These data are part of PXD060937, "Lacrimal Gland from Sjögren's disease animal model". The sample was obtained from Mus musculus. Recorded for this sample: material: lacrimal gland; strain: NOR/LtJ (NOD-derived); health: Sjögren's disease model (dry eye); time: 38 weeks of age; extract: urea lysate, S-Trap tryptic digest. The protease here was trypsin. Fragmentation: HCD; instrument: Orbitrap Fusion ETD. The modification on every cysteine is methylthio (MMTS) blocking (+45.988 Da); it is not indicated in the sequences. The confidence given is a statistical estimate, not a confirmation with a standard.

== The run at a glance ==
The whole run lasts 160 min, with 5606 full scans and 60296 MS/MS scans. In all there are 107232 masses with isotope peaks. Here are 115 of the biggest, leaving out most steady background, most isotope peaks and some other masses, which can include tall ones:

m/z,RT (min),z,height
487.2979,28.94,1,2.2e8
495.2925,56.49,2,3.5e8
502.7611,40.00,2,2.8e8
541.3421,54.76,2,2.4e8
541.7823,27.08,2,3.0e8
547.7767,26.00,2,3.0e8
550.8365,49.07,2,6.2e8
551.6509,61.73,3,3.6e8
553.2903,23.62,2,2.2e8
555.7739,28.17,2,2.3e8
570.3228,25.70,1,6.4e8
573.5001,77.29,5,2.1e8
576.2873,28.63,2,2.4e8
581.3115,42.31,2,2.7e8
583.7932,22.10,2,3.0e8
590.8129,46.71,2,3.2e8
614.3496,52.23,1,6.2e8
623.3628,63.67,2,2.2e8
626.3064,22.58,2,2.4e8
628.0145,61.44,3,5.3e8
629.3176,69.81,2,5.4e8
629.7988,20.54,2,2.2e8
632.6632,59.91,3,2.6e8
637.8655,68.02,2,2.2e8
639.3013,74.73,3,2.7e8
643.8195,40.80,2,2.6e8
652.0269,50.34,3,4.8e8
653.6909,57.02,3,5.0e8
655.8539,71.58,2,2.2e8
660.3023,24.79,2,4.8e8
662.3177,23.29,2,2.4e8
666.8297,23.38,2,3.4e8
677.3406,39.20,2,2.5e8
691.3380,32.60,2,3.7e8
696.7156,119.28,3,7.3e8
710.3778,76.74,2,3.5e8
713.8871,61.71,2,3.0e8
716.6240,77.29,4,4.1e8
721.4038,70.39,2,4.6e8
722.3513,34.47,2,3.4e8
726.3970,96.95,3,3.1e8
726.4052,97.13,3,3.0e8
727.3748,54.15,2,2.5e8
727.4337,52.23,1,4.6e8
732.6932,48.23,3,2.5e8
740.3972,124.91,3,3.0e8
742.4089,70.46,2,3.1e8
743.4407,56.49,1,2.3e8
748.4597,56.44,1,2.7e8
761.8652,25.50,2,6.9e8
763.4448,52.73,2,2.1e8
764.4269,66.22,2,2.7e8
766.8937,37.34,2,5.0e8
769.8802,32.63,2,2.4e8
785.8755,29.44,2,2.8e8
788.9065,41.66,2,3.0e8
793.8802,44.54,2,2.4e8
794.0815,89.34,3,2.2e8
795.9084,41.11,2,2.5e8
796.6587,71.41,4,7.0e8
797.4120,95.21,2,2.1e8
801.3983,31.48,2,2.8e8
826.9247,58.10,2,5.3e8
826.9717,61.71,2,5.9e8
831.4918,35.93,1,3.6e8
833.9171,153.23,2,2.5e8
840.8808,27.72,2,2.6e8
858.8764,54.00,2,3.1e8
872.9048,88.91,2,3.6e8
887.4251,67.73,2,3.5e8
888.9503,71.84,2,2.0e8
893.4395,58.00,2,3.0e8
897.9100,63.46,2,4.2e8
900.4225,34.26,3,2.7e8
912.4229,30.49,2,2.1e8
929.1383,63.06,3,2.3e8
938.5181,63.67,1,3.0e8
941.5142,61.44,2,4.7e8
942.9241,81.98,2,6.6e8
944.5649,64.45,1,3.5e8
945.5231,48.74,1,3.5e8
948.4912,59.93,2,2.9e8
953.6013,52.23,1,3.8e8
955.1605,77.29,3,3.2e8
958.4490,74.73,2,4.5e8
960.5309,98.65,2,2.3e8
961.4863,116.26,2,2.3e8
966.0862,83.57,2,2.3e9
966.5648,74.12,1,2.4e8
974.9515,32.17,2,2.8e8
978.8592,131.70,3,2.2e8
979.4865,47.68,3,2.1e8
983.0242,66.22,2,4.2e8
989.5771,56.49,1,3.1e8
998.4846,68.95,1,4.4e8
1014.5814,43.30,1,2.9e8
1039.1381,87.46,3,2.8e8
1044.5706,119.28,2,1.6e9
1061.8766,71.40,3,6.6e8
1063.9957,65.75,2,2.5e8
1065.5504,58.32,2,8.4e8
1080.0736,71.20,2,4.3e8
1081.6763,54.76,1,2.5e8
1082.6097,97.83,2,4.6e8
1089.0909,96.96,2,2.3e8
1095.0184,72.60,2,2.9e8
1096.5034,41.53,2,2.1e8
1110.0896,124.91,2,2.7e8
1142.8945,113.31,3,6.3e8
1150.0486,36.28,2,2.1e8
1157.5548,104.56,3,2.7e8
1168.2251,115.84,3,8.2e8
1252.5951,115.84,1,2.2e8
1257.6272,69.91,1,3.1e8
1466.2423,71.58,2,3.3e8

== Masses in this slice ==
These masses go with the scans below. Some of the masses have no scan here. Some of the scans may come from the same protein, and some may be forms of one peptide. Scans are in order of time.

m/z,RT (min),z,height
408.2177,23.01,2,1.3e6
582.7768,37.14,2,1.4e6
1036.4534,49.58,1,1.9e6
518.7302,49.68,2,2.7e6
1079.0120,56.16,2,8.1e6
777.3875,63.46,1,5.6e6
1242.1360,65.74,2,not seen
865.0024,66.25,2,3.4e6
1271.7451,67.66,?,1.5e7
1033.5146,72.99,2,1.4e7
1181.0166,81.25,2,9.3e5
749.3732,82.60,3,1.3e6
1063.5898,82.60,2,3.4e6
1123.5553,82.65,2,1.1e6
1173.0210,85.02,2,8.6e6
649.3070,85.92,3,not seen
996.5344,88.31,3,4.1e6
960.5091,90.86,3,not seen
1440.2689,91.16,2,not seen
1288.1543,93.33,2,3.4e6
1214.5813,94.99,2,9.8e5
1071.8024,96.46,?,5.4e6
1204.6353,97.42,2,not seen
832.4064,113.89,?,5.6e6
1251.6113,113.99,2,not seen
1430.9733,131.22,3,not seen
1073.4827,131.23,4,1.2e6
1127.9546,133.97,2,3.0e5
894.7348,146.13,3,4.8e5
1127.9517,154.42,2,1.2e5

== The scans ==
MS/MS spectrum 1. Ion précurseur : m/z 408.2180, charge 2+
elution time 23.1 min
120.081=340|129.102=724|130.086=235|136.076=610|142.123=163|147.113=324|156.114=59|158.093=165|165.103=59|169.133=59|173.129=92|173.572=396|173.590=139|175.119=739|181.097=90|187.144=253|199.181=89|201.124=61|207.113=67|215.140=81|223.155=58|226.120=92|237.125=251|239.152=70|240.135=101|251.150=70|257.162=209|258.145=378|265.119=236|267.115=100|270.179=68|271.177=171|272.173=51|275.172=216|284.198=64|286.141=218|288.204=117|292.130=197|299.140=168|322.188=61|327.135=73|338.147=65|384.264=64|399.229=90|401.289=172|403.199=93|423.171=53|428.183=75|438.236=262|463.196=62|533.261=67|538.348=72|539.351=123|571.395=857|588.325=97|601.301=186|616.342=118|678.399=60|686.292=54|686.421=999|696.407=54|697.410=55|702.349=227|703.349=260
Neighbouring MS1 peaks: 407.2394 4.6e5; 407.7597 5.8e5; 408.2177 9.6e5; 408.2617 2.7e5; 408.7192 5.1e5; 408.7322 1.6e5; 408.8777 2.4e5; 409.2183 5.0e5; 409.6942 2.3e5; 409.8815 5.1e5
Call: unidentified

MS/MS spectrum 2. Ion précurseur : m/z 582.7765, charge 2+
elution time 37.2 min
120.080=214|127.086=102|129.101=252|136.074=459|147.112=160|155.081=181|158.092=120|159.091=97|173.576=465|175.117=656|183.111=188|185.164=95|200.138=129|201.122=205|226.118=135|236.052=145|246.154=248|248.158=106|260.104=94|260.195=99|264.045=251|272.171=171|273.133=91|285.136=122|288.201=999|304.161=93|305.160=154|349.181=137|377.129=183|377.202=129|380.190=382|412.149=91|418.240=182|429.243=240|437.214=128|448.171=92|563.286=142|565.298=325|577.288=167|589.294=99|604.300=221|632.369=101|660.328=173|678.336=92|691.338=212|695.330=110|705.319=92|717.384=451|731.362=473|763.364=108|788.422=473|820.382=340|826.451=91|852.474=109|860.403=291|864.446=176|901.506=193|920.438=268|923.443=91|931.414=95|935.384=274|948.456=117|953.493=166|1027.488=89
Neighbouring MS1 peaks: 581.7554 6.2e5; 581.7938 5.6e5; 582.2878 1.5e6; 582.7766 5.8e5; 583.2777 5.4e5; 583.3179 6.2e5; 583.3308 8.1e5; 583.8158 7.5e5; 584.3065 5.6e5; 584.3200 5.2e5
Call: NCLALADDRK, very strong
From: Core histone macro-H2A.1 (Macroh2a1, Q9QZQ8)
Ion assignments:
147.112,y1
418.240,y3
604.300,y5
717.384,y6
788.422,y7
901.506,y8
264.045,b2
377.129,b3
448.171,b4
129.101,y1-H2O
236.052,a2

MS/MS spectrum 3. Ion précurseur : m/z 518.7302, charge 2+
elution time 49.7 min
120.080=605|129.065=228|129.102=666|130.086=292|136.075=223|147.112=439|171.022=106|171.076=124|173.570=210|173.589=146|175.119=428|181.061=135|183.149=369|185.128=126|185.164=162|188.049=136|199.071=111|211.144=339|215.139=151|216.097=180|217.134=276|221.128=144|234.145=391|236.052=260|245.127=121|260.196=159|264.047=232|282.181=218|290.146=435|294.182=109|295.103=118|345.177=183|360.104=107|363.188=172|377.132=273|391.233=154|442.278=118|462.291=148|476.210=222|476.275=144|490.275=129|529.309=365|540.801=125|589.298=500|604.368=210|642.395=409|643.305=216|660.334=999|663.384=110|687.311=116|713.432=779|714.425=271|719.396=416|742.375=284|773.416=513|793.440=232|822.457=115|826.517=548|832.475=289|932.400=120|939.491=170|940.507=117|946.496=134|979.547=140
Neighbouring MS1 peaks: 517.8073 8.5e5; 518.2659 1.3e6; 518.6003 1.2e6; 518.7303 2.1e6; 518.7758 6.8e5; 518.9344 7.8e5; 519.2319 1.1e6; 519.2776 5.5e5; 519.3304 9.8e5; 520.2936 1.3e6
Compared with scan 2, the neutral mass is about 128.09 Da lighter. Shared peaks include scan 2's b2 and b3. Moved by the same mass: that scan's y3 to 290.146 (y2 here), y5 to 476.210 (y4 here), y6 to 589.298 (y5 here), y7 to 660.334 (y6 here), y8 to 773.416 (y7 here).
Call: NCLALADDR, very strong
From: Core histone macro-H2A.1 (Macroh2a1, Q9QZQ8)
Ion assignments:
175.119,y1
290.146,y2
476.210,y4
589.298,y5
660.334,y6
773.416,y7
264.047,b2
377.132,b3
643.305,y6-NH3
360.104,b3-NH3
236.052,a2
Probable second peptide in the scan: TNQETFLDKIESK [z=3] - y1 147.112, b2 216.097, y2 234.145, y3 363.188, y4 476.275, y5 604.368, y6 719.396, y7 832.475, y8 979.547

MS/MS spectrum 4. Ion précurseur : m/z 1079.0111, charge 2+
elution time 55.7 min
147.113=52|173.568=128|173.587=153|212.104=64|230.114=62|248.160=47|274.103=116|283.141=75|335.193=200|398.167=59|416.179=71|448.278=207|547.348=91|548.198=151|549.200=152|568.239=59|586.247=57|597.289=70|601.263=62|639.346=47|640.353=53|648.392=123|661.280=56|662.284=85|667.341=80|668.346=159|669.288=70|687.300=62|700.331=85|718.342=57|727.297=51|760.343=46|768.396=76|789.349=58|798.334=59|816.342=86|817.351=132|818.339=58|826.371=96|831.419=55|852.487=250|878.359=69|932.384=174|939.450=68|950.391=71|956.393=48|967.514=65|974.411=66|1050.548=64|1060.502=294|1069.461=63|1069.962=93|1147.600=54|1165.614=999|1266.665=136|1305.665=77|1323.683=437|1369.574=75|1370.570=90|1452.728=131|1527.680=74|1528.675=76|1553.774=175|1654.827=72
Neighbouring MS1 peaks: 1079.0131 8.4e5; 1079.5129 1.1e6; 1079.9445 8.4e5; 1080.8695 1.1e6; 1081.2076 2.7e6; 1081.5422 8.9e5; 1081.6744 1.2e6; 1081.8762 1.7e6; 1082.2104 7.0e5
Call: AASADSTTEGTPTDGFTVLSTK, very strong
From: Core histone macro-H2A.1 (Macroh2a1, Q9QZQ8)
Ion assignments:
147.113,y1
248.160,y2
335.193,y3
448.278,y4
547.348,y5
648.392,y6
852.487,y8
967.514,y9
1165.614,y11
1266.665,y12
1323.683,y13
1452.728,y14
1553.774,y15
1654.827,y16
230.114,b3
416.179,b5
1050.548,y10-H2O
1147.600,y11-H2O
1305.665,y13-H2O
212.104,b3-H2O
283.141,b4-H2O
398.167,b5-H2O
586.247,b7-H2O
687.300,b8-H2O
816.342,b9-H2O
974.411,b11-H2O
274.103,internal SAD

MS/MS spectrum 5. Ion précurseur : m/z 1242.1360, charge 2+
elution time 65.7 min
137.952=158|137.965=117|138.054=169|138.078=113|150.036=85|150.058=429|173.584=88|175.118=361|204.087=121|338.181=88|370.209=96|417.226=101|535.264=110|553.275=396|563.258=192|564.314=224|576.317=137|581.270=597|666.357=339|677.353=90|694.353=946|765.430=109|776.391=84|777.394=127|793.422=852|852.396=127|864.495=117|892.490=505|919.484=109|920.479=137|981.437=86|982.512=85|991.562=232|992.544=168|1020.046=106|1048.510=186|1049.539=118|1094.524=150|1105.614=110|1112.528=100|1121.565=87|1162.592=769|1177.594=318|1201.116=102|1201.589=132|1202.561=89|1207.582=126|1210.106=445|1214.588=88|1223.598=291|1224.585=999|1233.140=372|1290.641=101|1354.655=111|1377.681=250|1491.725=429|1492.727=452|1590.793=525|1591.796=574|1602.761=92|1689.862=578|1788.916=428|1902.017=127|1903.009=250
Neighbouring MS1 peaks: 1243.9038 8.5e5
Call: LENSHLVVVNSLEEQNFLQNR as its M+1 isotope, very strong
From: C-type lectin domain family 10 member A (Clec10a, P49300)
Ion assignments:
175.118,y1
417.226,y3
919.484,y7
1048.510,y8
1290.641,y10
1377.681,y11
1491.725,y12
1590.793,y13
1689.862,y14
1788.916,y15
1902.017,y16
1020.046,y17 2+
581.270,b5
694.353,b6
793.422,b7
892.490,b8
991.562,b9
1105.614,b10
563.258,b5-H2O
776.391,b7-NH3
553.275,a5
666.357,a6
765.430,a7
864.495,a8
1233.140,parent-NH3 2+
338.181,internal SHL
777.394,b7-NH3 isotope
920.479,y7 isotope
1492.727,y12 isotope
1591.796,y13 isotope
1903.009,y16 isotope

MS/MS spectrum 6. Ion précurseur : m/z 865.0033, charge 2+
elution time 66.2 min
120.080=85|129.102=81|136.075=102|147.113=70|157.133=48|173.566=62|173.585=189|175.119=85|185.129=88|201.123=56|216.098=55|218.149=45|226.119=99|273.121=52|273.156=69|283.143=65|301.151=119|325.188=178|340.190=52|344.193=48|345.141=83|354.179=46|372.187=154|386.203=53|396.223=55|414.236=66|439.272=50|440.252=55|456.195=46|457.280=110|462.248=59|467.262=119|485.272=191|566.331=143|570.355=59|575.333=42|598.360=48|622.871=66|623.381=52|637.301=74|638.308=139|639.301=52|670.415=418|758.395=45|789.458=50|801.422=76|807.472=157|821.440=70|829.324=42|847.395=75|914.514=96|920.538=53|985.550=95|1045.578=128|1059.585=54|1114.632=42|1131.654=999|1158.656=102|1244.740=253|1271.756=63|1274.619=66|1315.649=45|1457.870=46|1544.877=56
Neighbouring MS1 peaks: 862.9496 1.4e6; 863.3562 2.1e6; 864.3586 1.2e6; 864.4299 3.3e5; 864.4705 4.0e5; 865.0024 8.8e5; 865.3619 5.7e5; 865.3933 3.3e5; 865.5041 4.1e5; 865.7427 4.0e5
Call: IASGGVLPNIHPELLAK, very strong
From: Core histone macro-H2A.1 (Macroh2a1, Q9QZQ8)
Ion assignments:
147.113,y1
218.149,y2
670.415,y6
807.472,y7
1131.654,y10
566.331,y10 2+
1244.740,y11
622.871,y11 2+
1544.877,y15
185.129,b2
386.203,b5
485.272,b6
598.360,b7
1059.585,b11
129.102,y1-H2O
201.123,y2-NH3
789.458,y7-H2O
1114.632,y10-NH3
467.262,b6-H2O
157.133,a2
457.280,a6
216.098,internal ASG
273.121,internal ASGG
301.151,internal SGGV
325.188,internal LPN
462.248,internal PNIH

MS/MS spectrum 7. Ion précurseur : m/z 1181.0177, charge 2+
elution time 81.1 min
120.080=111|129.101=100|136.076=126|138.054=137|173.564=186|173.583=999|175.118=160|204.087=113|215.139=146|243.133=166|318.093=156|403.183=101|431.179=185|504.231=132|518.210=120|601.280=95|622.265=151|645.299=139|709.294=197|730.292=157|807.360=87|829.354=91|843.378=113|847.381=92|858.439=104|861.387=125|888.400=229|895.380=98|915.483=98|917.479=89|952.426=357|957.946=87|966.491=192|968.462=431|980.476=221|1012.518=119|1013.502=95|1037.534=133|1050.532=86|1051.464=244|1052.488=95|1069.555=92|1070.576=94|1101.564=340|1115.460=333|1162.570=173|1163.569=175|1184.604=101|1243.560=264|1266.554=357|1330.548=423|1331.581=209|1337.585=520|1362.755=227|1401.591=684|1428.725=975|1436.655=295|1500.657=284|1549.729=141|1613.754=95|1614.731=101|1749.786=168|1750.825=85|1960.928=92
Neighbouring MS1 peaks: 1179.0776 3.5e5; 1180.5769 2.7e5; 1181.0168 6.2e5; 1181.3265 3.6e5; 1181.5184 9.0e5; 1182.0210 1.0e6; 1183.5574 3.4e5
Call: LTESPCALVASQYGWSGNM[+15.9949]ER, very strong
From: Endoplasmin (Hsp90b1, P08113)
Ion assignments:
175.118,y1
622.265,y5
709.294,y6
895.380,y7
1115.460,y9
1330.548,y11
1401.591,y12
1500.657,y13
1613.754,y14
215.139,b2
861.387,b8
645.299,y6-CH4SO
888.400,y8-CH4SO
1051.464,y9-CH4SO
1266.554,y11-CH4SO
1337.585,y12-CH4SO
1436.655,y13-CH4SO
730.292,b7-H2O
843.378,b8-H2O
318.093,internal PCA
431.179,internal PCAL
136.076,Y immonium

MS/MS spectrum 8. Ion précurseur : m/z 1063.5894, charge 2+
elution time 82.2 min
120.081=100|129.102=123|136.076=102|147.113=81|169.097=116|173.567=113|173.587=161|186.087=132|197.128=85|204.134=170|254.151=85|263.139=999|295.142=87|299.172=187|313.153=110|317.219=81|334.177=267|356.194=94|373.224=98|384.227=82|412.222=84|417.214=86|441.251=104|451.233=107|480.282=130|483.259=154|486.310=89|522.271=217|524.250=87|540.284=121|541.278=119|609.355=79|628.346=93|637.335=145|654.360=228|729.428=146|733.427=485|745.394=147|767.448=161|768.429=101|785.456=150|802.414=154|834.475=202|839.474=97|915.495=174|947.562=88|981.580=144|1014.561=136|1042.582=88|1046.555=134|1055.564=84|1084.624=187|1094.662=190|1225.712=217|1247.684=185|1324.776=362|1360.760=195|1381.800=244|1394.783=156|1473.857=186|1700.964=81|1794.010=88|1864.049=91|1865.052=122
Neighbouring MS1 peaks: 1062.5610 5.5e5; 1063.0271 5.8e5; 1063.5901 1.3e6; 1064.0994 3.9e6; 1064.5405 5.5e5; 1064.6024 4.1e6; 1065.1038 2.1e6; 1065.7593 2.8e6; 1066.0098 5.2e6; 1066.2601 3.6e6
Call: LPFKPTTPVIMVGPGTGVAPF, very strong
From: NADPH--cytochrome P450 reductase (Por, P37040)
Ion assignments:
263.139,y2
334.177,y3
745.394,y8
802.414,y9
486.310,b4
785.456,b7
981.580,b9
1094.662,b10
1225.712,b11
1324.776,b12
1381.800,b13
1864.049,b19
767.448,b7-H2O
254.151,internal VGP
313.153,internal GPGT
373.224,internal PFK
412.222,internal PGTGV
483.259,internal PGTGVA
120.081,F immonium
1865.052,b19 isotope

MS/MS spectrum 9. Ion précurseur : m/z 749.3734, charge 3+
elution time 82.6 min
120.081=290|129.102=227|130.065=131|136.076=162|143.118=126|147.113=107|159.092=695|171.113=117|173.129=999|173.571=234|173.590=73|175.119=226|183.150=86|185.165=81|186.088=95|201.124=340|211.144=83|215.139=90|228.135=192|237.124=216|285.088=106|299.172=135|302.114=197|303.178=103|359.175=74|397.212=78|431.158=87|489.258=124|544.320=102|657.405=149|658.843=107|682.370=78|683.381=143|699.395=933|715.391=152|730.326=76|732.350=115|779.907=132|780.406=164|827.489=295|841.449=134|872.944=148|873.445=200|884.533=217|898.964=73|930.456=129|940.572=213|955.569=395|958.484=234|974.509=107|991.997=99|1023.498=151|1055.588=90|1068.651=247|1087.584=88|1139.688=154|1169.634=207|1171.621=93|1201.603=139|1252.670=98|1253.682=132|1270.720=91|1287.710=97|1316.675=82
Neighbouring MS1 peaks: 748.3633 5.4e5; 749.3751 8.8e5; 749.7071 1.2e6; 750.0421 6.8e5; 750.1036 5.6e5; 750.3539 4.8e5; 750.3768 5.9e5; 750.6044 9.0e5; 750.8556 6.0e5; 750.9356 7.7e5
Call: TVWDWELM[+15.9949]NDIKPIWQR, very strong
From: Endoplasmin (Hsp90b1, P08113)
Ion assignments:
175.119,y1
303.178,y2
489.258,y3
699.395,y5
827.489,y6
940.572,y7
1055.588,y8
1169.634,y9
1316.675,y10
658.843,y10 2+
715.391,y11 2+
779.907,y12 2+
872.944,y13 2+
930.456,y14 2+
1023.498,y15 2+
201.124,b2
682.370,y5-NH3
683.381,y11-CH4SO 2+
173.129,a2
183.150,internal PI-CO
211.144,internal PI
302.114,internal WD
431.158,internal DWE
159.092,W immonium
780.406,y12 2+ isotope
873.445,y13 2+ isotope

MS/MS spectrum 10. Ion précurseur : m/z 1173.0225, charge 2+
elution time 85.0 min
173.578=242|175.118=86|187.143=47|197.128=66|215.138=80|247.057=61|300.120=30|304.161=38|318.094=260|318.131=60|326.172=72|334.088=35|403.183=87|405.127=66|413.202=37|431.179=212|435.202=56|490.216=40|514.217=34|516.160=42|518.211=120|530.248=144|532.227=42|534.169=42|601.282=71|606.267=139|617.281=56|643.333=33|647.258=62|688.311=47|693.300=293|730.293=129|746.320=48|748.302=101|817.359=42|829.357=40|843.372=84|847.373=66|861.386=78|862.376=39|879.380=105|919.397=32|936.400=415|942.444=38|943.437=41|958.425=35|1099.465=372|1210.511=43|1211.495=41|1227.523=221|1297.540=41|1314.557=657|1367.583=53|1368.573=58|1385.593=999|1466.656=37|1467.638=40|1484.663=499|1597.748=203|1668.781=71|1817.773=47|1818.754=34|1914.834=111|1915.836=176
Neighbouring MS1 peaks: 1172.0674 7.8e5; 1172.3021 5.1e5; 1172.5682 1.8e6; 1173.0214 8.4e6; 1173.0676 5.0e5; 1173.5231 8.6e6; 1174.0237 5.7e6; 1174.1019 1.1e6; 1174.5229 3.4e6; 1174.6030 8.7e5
Compared with scan 7, the neutral mass is about 15.99 Da lighter. The peaks in common include that scan's b2, b8 and y1. Moved by the same mass: scan 7's y5 to 606.267, y6 to 693.300, y7 to 879.380, y9 to 1099.465, y11 to 1314.557.
Call: LTESPCALVASQYGWSGNMER, very strong
From: Endoplasmin (Hsp90b1, P08113)
Ion assignments:
175.118,y1
304.161,y2
435.202,y3
606.267,y5
693.300,y6
879.380,y7
936.400,y8
1099.465,y9
1227.523,y10
1314.557,y11
1385.593,y12
1484.663,y13
1597.748,y14
1668.781,y15
1817.773,y16
1914.834,y17
215.138,b2
748.302,b7
861.386,b8
1466.656,b14
1297.540,y11-NH3
1367.583,y12-H2O
1368.573,y12-NH3
1467.638,y13-NH3
197.128,b2-H2O
326.172,b3-H2O
413.202,b4-H2O
730.293,b7-H2O
843.372,b8-H2O
942.444,b9-H2O
187.143,a2
247.057,internal PC
300.120,internal TES-H2O
318.094,internal PCA
318.131,internal TES
334.088,internal SPC
405.127,internal SPCA
431.179,internal PCAL
530.248,internal PCALV
601.282,internal PCALVA
1915.836,y17 isotope

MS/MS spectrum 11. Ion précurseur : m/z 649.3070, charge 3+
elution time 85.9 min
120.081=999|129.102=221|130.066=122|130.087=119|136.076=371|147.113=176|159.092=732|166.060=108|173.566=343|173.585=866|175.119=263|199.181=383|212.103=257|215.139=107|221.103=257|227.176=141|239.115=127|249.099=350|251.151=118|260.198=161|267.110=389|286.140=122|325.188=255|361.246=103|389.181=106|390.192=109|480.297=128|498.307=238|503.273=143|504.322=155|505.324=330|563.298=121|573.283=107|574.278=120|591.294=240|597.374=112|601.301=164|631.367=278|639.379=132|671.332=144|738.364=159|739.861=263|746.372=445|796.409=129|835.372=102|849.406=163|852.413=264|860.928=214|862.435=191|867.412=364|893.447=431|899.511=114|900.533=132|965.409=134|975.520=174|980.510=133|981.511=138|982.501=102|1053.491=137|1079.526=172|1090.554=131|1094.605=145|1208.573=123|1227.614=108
Call: EHPNLFEWFCVHTLK, very strong
From: Protein disulfide isomerase Creld2 (Creld2, Q9CYA0)
Ion assignments:
147.113,y1
260.198,y2
361.246,y3
498.307,y4
597.374,y5
746.372,y6
893.447,y7
1079.526,y8
1208.573,y9
267.110,b2
591.294,b5
738.364,b6
867.412,b7
1053.491,b8
129.102,y1-H2O
130.087,y1-NH3
480.297,y4-H2O
249.099,b2-H2O
573.283,b5-H2O
574.278,b5-NH3
849.406,b7-H2O
835.372,b13-NH3 2+
239.115,a2
563.298,a5
212.103,internal PN
215.139,internal TL
325.188,internal PNL
601.301,internal PNLFE
120.081,F immonium
159.092,W immonium

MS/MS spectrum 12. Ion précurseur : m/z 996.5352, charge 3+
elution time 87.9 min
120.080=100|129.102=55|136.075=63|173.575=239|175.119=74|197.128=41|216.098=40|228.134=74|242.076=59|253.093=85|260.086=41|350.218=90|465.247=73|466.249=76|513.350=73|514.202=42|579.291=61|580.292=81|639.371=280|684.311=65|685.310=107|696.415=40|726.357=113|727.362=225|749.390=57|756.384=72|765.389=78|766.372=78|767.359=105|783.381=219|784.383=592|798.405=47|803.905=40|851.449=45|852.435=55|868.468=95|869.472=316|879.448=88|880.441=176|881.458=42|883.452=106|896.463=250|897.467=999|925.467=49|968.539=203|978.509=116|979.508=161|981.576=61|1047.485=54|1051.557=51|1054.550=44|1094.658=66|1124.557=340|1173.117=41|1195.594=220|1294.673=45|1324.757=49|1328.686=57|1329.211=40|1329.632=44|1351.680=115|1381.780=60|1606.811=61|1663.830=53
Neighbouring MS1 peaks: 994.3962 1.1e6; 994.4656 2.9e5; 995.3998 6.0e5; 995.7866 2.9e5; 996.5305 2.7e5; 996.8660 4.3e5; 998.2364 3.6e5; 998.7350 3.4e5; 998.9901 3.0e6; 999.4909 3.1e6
Compared with scan 8, the neutral mass is about 861.42 Da heavier. Shared peaks include scan 8's b9, b10, b12 and b13. Shifted by that mass: scan 8's y2 to 1124.557 (y9 here), y3 to 1195.594 (y10 here), y8 to 1606.811 (y15 here), y9 to 1663.830 (y16 here).
Call: LPFKPTTPVIMVGPGTGVAPFMGFIQER, strong
From: NADPH--cytochrome P450 reductase (Por, P37040)
Ion assignments:
175.119,y1
749.390,y6
880.441,y7
1124.557,y9
1195.594,y10
1294.673,y11
1351.680,y12
1606.811,y15
803.905,y15 2+
1663.830,y16
981.576,b9
1094.658,b10
1324.757,b12
1381.780,b13
120.080,F immonium

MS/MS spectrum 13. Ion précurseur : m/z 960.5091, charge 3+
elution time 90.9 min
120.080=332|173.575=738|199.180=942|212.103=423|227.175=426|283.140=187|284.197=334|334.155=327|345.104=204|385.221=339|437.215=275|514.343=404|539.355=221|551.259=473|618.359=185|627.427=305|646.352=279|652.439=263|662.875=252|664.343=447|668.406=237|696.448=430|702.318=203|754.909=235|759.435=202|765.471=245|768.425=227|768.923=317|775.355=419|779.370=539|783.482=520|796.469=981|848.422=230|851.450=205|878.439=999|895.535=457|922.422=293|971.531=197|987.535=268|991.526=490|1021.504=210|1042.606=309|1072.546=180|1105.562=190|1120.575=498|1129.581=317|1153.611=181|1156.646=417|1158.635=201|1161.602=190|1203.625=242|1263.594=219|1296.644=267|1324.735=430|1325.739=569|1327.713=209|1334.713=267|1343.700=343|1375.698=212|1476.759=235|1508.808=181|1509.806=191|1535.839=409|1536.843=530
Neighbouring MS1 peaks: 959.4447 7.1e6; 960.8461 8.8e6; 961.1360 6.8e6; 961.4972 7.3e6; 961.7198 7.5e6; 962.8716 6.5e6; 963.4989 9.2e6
Call: IIGFGSALLEEVDPNPANFVGAGIIHTK, strong
From: AP-2 complex subunit alpha-2 (Ap2a2, P17427)
Ion assignments:
385.221,y3
668.406,y6
796.469,y8
895.535,y9
1042.606,y10
1156.646,y11
1324.735,y13
662.875,y13 2+
1535.839,y15
768.425,y15 2+
227.175,b2
284.197,b3
646.352,b7
759.435,b8
199.180,a2
618.359,a7
283.140,internal NPA
120.080,F immonium
768.923,y15 2+ isotope
1325.739,y13 isotope
1536.843,y15 isotope

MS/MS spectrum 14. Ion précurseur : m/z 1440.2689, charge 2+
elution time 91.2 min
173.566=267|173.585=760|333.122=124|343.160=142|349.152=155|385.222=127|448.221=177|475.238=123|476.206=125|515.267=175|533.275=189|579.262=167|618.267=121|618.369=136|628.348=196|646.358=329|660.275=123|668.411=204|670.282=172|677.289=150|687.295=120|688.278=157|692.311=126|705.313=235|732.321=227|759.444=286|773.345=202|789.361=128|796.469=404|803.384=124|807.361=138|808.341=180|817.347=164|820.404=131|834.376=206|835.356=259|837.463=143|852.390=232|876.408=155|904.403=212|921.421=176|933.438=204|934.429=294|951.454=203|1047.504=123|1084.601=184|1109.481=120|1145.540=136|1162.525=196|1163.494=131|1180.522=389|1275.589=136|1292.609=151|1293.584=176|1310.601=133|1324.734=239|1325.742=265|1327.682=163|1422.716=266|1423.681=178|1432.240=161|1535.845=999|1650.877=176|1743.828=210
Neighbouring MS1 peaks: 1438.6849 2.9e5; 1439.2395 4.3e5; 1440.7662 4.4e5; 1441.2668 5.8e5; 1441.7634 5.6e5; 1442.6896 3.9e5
The same neutral mass as scan 13, at another charge and at about the same time. Recurring here: scan 13's b7, b8, y3, y6, y8, y13 and y15.
Call: IIGFGSALLEEVDPNPANFVGAGIIHTK, strong
From: AP-2 complex subunit alpha-2 (Ap2a2, P17427)
Ion assignments:
385.222,y3
668.411,y6
796.469,y8
1324.734,y13
1535.845,y15
1650.877,y16
646.358,b7
759.444,b8
628.348,b7-H2O
349.152,internal GFGS
1325.742,y13 isotope

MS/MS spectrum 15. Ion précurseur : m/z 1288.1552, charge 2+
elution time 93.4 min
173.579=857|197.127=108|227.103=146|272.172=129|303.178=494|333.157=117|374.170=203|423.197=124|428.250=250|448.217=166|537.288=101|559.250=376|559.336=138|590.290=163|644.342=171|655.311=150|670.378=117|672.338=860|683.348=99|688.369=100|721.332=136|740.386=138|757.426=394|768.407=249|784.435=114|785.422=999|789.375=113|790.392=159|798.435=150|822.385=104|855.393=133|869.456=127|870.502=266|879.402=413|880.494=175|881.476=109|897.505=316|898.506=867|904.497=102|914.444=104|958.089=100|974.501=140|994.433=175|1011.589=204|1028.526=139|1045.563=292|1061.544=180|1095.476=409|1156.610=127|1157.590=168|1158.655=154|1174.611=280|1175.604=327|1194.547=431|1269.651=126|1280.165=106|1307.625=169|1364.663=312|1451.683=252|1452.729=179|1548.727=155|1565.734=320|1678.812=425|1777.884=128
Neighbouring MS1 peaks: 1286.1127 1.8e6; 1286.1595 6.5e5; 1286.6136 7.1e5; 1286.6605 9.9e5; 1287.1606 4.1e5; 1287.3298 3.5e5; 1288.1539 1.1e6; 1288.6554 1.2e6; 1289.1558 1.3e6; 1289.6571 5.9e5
Call: LTNVLEQVLNSGLVTDGTMATDQR, very strong
From: D-2-hydroxyglutarate dehydrogenase, mitochondrial (D2hgdh, Q8CIM3)
Ion assignments:
303.178,y2
590.290,y5
721.332,y6
822.385,y7
879.402,y8
994.433,y9
1095.476,y10
1194.547,y11
1307.625,y12
1364.663,y13
1451.683,y14
1565.734,y15
1678.812,y16
1777.884,y17
428.250,b4
670.378,b6
798.435,b7
897.505,b8
197.127,b2-H2O

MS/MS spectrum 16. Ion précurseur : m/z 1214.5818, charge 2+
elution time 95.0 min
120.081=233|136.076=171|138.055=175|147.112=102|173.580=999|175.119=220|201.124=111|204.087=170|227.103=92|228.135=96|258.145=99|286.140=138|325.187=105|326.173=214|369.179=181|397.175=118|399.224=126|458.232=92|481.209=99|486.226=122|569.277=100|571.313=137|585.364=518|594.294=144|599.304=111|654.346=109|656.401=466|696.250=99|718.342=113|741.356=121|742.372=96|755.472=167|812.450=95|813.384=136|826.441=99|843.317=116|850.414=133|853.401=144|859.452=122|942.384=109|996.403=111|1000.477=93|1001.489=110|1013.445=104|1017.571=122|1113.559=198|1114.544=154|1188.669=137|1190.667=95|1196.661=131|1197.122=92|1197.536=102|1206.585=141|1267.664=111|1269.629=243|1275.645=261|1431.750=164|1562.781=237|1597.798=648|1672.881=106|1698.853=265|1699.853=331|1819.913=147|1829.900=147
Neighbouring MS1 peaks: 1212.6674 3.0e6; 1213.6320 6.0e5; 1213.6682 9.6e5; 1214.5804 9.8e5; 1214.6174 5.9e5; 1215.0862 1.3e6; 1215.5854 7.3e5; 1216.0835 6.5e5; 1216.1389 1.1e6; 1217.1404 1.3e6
Call: AEN[+0.9840]GLLMTPCYTANFVAPEVLK, strong
From: Ribosomal protein S6 kinase alpha-1 (Rps6ka1, P18653) (or a close relative)
Ion assignments:
147.112,y1
585.364,y5
656.401,y6
755.472,y7
1188.669,y11
1597.798,y14
1698.853,y15
1829.900,y16
1114.544,y20 2+
486.226,b5
599.304,b6
813.384,b8-H2O
571.313,a6
286.140,internal N[+0.9840]GL
326.173,internal PEV
399.224,internal N[+0.9840]GLL
696.250,internal PCYTAN
120.081,F immonium
136.076,Y immonium
1699.853,y15 isotope

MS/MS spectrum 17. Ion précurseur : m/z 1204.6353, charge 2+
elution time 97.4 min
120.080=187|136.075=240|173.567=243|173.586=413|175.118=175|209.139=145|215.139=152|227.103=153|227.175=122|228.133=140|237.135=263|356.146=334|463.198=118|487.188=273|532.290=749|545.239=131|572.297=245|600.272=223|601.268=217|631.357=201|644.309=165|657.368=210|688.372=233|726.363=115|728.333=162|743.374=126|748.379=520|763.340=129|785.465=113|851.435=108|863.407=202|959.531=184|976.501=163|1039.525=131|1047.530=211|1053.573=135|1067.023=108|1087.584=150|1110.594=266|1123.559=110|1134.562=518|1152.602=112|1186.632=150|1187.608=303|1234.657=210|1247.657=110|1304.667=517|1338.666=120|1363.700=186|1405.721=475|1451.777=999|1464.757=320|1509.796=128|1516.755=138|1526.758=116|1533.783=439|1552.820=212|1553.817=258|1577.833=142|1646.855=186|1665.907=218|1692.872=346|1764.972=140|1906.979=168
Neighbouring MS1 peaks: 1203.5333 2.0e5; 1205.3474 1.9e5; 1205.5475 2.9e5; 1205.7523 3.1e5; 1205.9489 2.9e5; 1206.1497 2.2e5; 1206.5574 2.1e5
Call: AMNLDVVLTPMLGPALDLNTPGR, strong
From: Fatty-acid amide hydrolase 1 (Faah, O08914)
Ion assignments:
175.118,y1
657.368,y6
1053.573,y10
1110.594,y11
1451.777,y14
1552.820,y15
1665.907,y16
1764.972,y17
545.239,b5
644.309,b6
743.374,b7
1553.817,y15 isotope
Probable second peptide in the scan: IYPEEMIQTGISAIDGMNSIAR [z=2] - y7 748.379, b6 763.340, y8 863.407, y10 1047.530, y11 1134.562, y13 1304.667, y14 1405.721, y15 1533.783, y16 1646.855

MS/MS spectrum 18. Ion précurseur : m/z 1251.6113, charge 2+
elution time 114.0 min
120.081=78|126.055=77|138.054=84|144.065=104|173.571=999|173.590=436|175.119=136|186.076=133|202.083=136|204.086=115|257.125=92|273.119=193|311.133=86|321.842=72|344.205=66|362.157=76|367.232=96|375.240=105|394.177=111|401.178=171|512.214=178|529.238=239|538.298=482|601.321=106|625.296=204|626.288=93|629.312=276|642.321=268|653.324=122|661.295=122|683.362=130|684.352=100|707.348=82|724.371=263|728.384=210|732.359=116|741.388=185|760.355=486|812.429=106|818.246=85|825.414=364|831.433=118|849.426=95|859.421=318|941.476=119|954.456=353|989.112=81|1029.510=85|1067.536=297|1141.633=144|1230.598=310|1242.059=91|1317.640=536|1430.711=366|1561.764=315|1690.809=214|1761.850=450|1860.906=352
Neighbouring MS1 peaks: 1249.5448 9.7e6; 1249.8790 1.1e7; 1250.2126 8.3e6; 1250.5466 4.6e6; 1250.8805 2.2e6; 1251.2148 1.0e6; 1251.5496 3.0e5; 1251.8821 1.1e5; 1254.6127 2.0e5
Call: SNAQQIVAEMLSYLETADYSIR, very strong
From: AP-2 complex subunit alpha-2 (Ap2a2, P17427)
Ion assignments:
175.119,y1
375.240,y3
538.298,y4
653.324,y5
724.371,y6
825.414,y7
954.456,y8
1067.536,y9
1230.598,y10
1317.640,y11
1430.711,y12
1561.764,y13
1690.809,y14
1761.850,y15
1860.906,y16
202.083,b2
273.119,b3
401.178,b4
529.238,b5
642.321,b6
741.388,b7
812.429,b8
941.476,b9
707.348,y6-NH3
512.214,b5-NH3
625.296,b6-NH3
257.125,internal QQ

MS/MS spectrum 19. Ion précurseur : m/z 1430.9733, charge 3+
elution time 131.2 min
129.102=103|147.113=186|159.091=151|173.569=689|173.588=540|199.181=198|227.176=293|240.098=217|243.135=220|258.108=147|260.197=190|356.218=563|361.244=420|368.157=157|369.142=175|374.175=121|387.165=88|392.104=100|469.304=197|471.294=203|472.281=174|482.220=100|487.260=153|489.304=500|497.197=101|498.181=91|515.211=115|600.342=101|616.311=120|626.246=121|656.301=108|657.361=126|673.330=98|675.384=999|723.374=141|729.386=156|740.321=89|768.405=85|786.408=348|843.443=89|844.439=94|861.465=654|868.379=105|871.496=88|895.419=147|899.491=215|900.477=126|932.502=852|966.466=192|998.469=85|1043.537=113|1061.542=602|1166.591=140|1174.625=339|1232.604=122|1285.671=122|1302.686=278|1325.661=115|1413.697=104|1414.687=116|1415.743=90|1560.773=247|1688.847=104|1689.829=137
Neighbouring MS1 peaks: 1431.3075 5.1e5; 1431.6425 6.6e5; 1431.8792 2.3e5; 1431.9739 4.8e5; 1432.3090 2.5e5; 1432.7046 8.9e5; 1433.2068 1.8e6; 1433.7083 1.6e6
Call: LLEIMEGLCDSSDFECNQLLEQQEEQLEAWWQTLK, very strong
From: Protein disulfide isomerase Creld2 (Creld2, Q9CYA0)
Ion assignments:
147.113,y1
260.197,y2
361.244,y3
489.304,y4
675.384,y5
861.465,y6
932.502,y7
1061.542,y8
1174.625,y9
1302.686,y10
1560.773,y12
1688.847,y13
227.176,b2
356.218,b3
469.304,b4
600.342,b5
729.386,b6
786.408,b7
899.491,b8
129.102,y1-H2O
471.294,y4-H2O
472.281,y4-NH3
843.443,y6-H2O
844.439,y6-NH3
1043.537,y8-H2O
1285.671,y10-NH3
768.405,b7-H2O
199.181,a2
871.496,a8
240.098,internal EQ-H2O
243.135,internal LE
258.108,internal EQ
374.175,internal EIM
387.165,internal EAW
392.104,internal CNQ
487.260,internal LEIM
515.211,internal EQQE
159.091,W immonium

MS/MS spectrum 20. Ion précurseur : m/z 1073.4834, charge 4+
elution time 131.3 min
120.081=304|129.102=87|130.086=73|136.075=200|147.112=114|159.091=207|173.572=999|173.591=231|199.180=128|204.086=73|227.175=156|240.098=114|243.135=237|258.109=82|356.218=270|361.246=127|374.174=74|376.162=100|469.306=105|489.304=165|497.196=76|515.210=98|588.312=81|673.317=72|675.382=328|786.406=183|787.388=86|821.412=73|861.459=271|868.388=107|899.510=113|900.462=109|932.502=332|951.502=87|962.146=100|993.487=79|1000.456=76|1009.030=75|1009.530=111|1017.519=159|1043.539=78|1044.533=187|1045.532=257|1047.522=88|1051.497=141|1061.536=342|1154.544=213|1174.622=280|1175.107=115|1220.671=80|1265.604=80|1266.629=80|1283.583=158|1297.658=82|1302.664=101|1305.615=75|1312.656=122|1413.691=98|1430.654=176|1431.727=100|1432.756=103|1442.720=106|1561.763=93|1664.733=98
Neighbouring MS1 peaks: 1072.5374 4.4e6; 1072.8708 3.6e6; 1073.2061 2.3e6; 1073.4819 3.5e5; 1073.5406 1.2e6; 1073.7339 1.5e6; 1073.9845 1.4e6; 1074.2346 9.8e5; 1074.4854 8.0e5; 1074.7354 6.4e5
Same neutral mass as scan 19, at another charge and at about the same time. The peaks in common include scan 19's y3, y4, y5, y6, y7, y8, y9 and y10.
Call: LLEIMEGLCDSSDFECNQLLEQQEEQLEAWWQTLK, strong
From: Protein disulfide isomerase Creld2 (Creld2, Q9CYA0)
Ion assignments:
147.112,y1
361.246,y3
489.304,y4
675.382,y5
861.459,y6
932.502,y7
1061.536,y8
1174.622,y9
1302.664,y10
1431.727,y11
227.175,b2
356.218,b3
469.306,b4
786.406,b7
129.102,y1-H2O
130.086,y1-NH3
1043.539,y8-H2O
199.180,a2
240.098,internal EQ-H2O
243.135,internal LE
258.109,internal EQ
374.174,internal EIM
515.210,internal EQQE
120.081,F immonium
159.091,W immonium

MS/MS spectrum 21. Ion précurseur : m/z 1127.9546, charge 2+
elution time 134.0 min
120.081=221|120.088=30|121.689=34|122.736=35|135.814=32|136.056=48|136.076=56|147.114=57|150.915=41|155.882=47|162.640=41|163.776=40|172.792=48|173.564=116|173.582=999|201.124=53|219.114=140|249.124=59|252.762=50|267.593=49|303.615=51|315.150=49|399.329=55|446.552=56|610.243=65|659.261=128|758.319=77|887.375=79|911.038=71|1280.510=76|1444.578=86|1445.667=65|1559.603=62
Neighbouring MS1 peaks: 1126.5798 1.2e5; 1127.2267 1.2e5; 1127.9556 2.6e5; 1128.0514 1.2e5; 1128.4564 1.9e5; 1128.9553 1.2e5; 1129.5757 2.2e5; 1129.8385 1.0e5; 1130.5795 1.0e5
Call: FAFTTEDYDMFEVCFESK, strong
From: Transmembrane emp24 domain-containing protein 10 (Tmed10, Q9D1D4)
Ion assignments:
147.114,y1
659.261,y5
758.319,y6
887.375,y7
1280.510,y10
219.114,b2
120.081,F immonium
136.076,Y immonium

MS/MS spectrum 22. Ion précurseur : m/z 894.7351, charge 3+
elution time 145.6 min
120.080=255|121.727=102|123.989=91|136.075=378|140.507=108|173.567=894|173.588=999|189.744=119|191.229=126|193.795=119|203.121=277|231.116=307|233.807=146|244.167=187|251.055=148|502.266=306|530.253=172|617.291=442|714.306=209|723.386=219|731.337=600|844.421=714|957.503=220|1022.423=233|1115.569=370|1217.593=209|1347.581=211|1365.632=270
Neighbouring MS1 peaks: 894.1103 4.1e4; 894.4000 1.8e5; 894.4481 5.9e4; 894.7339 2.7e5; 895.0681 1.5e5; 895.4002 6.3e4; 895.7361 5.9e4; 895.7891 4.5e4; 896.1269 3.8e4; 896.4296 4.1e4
Call: none found

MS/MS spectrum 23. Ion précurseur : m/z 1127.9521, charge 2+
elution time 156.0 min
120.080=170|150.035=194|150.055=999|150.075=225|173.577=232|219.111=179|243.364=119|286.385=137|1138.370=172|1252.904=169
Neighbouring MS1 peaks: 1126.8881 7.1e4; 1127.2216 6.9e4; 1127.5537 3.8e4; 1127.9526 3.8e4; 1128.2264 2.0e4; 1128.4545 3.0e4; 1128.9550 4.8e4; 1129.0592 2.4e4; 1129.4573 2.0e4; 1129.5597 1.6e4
Call: FAFTTEDYDMFEVCFESK, weak
From: Transmembrane emp24 domain-containing protein 10 (Tmed10, Q9D1D4), if the peptide is right
Ion assignments:
219.111,b2
120.080,F immonium

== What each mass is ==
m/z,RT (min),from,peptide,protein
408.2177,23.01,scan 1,unlabelled,-
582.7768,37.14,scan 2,NCLALADDRK,Macroh2a1
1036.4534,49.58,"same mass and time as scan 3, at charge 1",NCLALADDR,Macroh2a1
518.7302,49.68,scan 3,NCLALADDR,Macroh2a1
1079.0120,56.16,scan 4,AASADSTTEGTPTDGFTVLSTK,Macroh2a1
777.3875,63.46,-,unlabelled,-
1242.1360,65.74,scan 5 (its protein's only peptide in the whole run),LENSHLVVVNSLEEQNFLQNR as its M+1 isotope,Clec10a (rests on one peptide)
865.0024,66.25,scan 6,IASGGVLPNIHPELLAK,Macroh2a1
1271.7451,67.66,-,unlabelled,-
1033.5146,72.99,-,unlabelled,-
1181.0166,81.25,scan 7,LTESPCALVASQYGWSGNM[+15.9949]ER,Hsp90b1
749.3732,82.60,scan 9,TVWDWELM[+15.9949]NDIKPIWQR,Hsp90b1
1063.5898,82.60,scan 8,LPFKPTTPVIMVGPGTGVAPF,Por
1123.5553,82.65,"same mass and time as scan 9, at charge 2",TVWDWELM[+15.9949]NDIKPIWQR,Hsp90b1
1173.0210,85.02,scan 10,LTESPCALVASQYGWSGNMER,Hsp90b1
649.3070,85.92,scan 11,EHPNLFEWFCVHTLK,Creld2
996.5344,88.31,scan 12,LPFKPTTPVIMVGPGTGVAPFMGFIQER,Por
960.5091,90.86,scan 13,IIGFGSALLEEVDPNPANFVGAGIIHTK,Ap2a2
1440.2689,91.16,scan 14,IIGFGSALLEEVDPNPANFVGAGIIHTK,Ap2a2
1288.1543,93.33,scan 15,LTNVLEQVLNSGLVTDGTMATDQR,D2hgdh
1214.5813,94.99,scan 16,AEN[+0.9840]GLLMTPCYTANFVAPEVLK,Rps6ka1 (or a close relative)
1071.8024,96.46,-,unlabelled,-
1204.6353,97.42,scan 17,AMNLDVVLTPMLGPALDLNTPGR,Faah
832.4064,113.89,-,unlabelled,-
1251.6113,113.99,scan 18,SNAQQIVAEMLSYLETADYSIR,Ap2a2
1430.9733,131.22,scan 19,LLEIMEGLCDSSDFECNQLLEQQEEQLEAWWQTLK,Creld2
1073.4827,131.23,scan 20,LLEIMEGLCDSSDFECNQLLEQQEEQLEAWWQTLK,Creld2
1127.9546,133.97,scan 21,FAFTTEDYDMFEVCFESK,Tmed10
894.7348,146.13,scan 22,unlabelled,-
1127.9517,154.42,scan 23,FAFTTEDYDMFEVCFESK (uncertain),"Tmed10, if the peptide is right"

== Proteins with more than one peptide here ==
- Scans 2, 3, 4 and 6: 4 peptides of Core histone macro-H2A.1 (Macroh2a1, Q9QZQ8). These scans cover residues 100-116, 168-189 and 293-302 of its 369 residues.
- Scans 7, 9 and 10: 2 peptides of Endoplasmin (Hsp90b1, P08113). These scans cover residues 329-345 and 640-660 of its 802 residues.
- Scans 8 and 12: 2 peptides of NADPH--cytochrome P450 reductase (Por, P37040). These scans cover residues 520-547 of its 678 residues.
- Scans 11, 19 and 20: 2 peptides of Protein disulfide isomerase Creld2 (Creld2, Q9CYA0). These scans cover residues 73-107 and 109-123 of its 350 residues.
- Scans 13, 14 and 18: 2 peptides of AP-2 complex subunit alpha-2 (Ap2a2, P17427). These scans cover residues 399-420 and 869-896 of its 938 residues.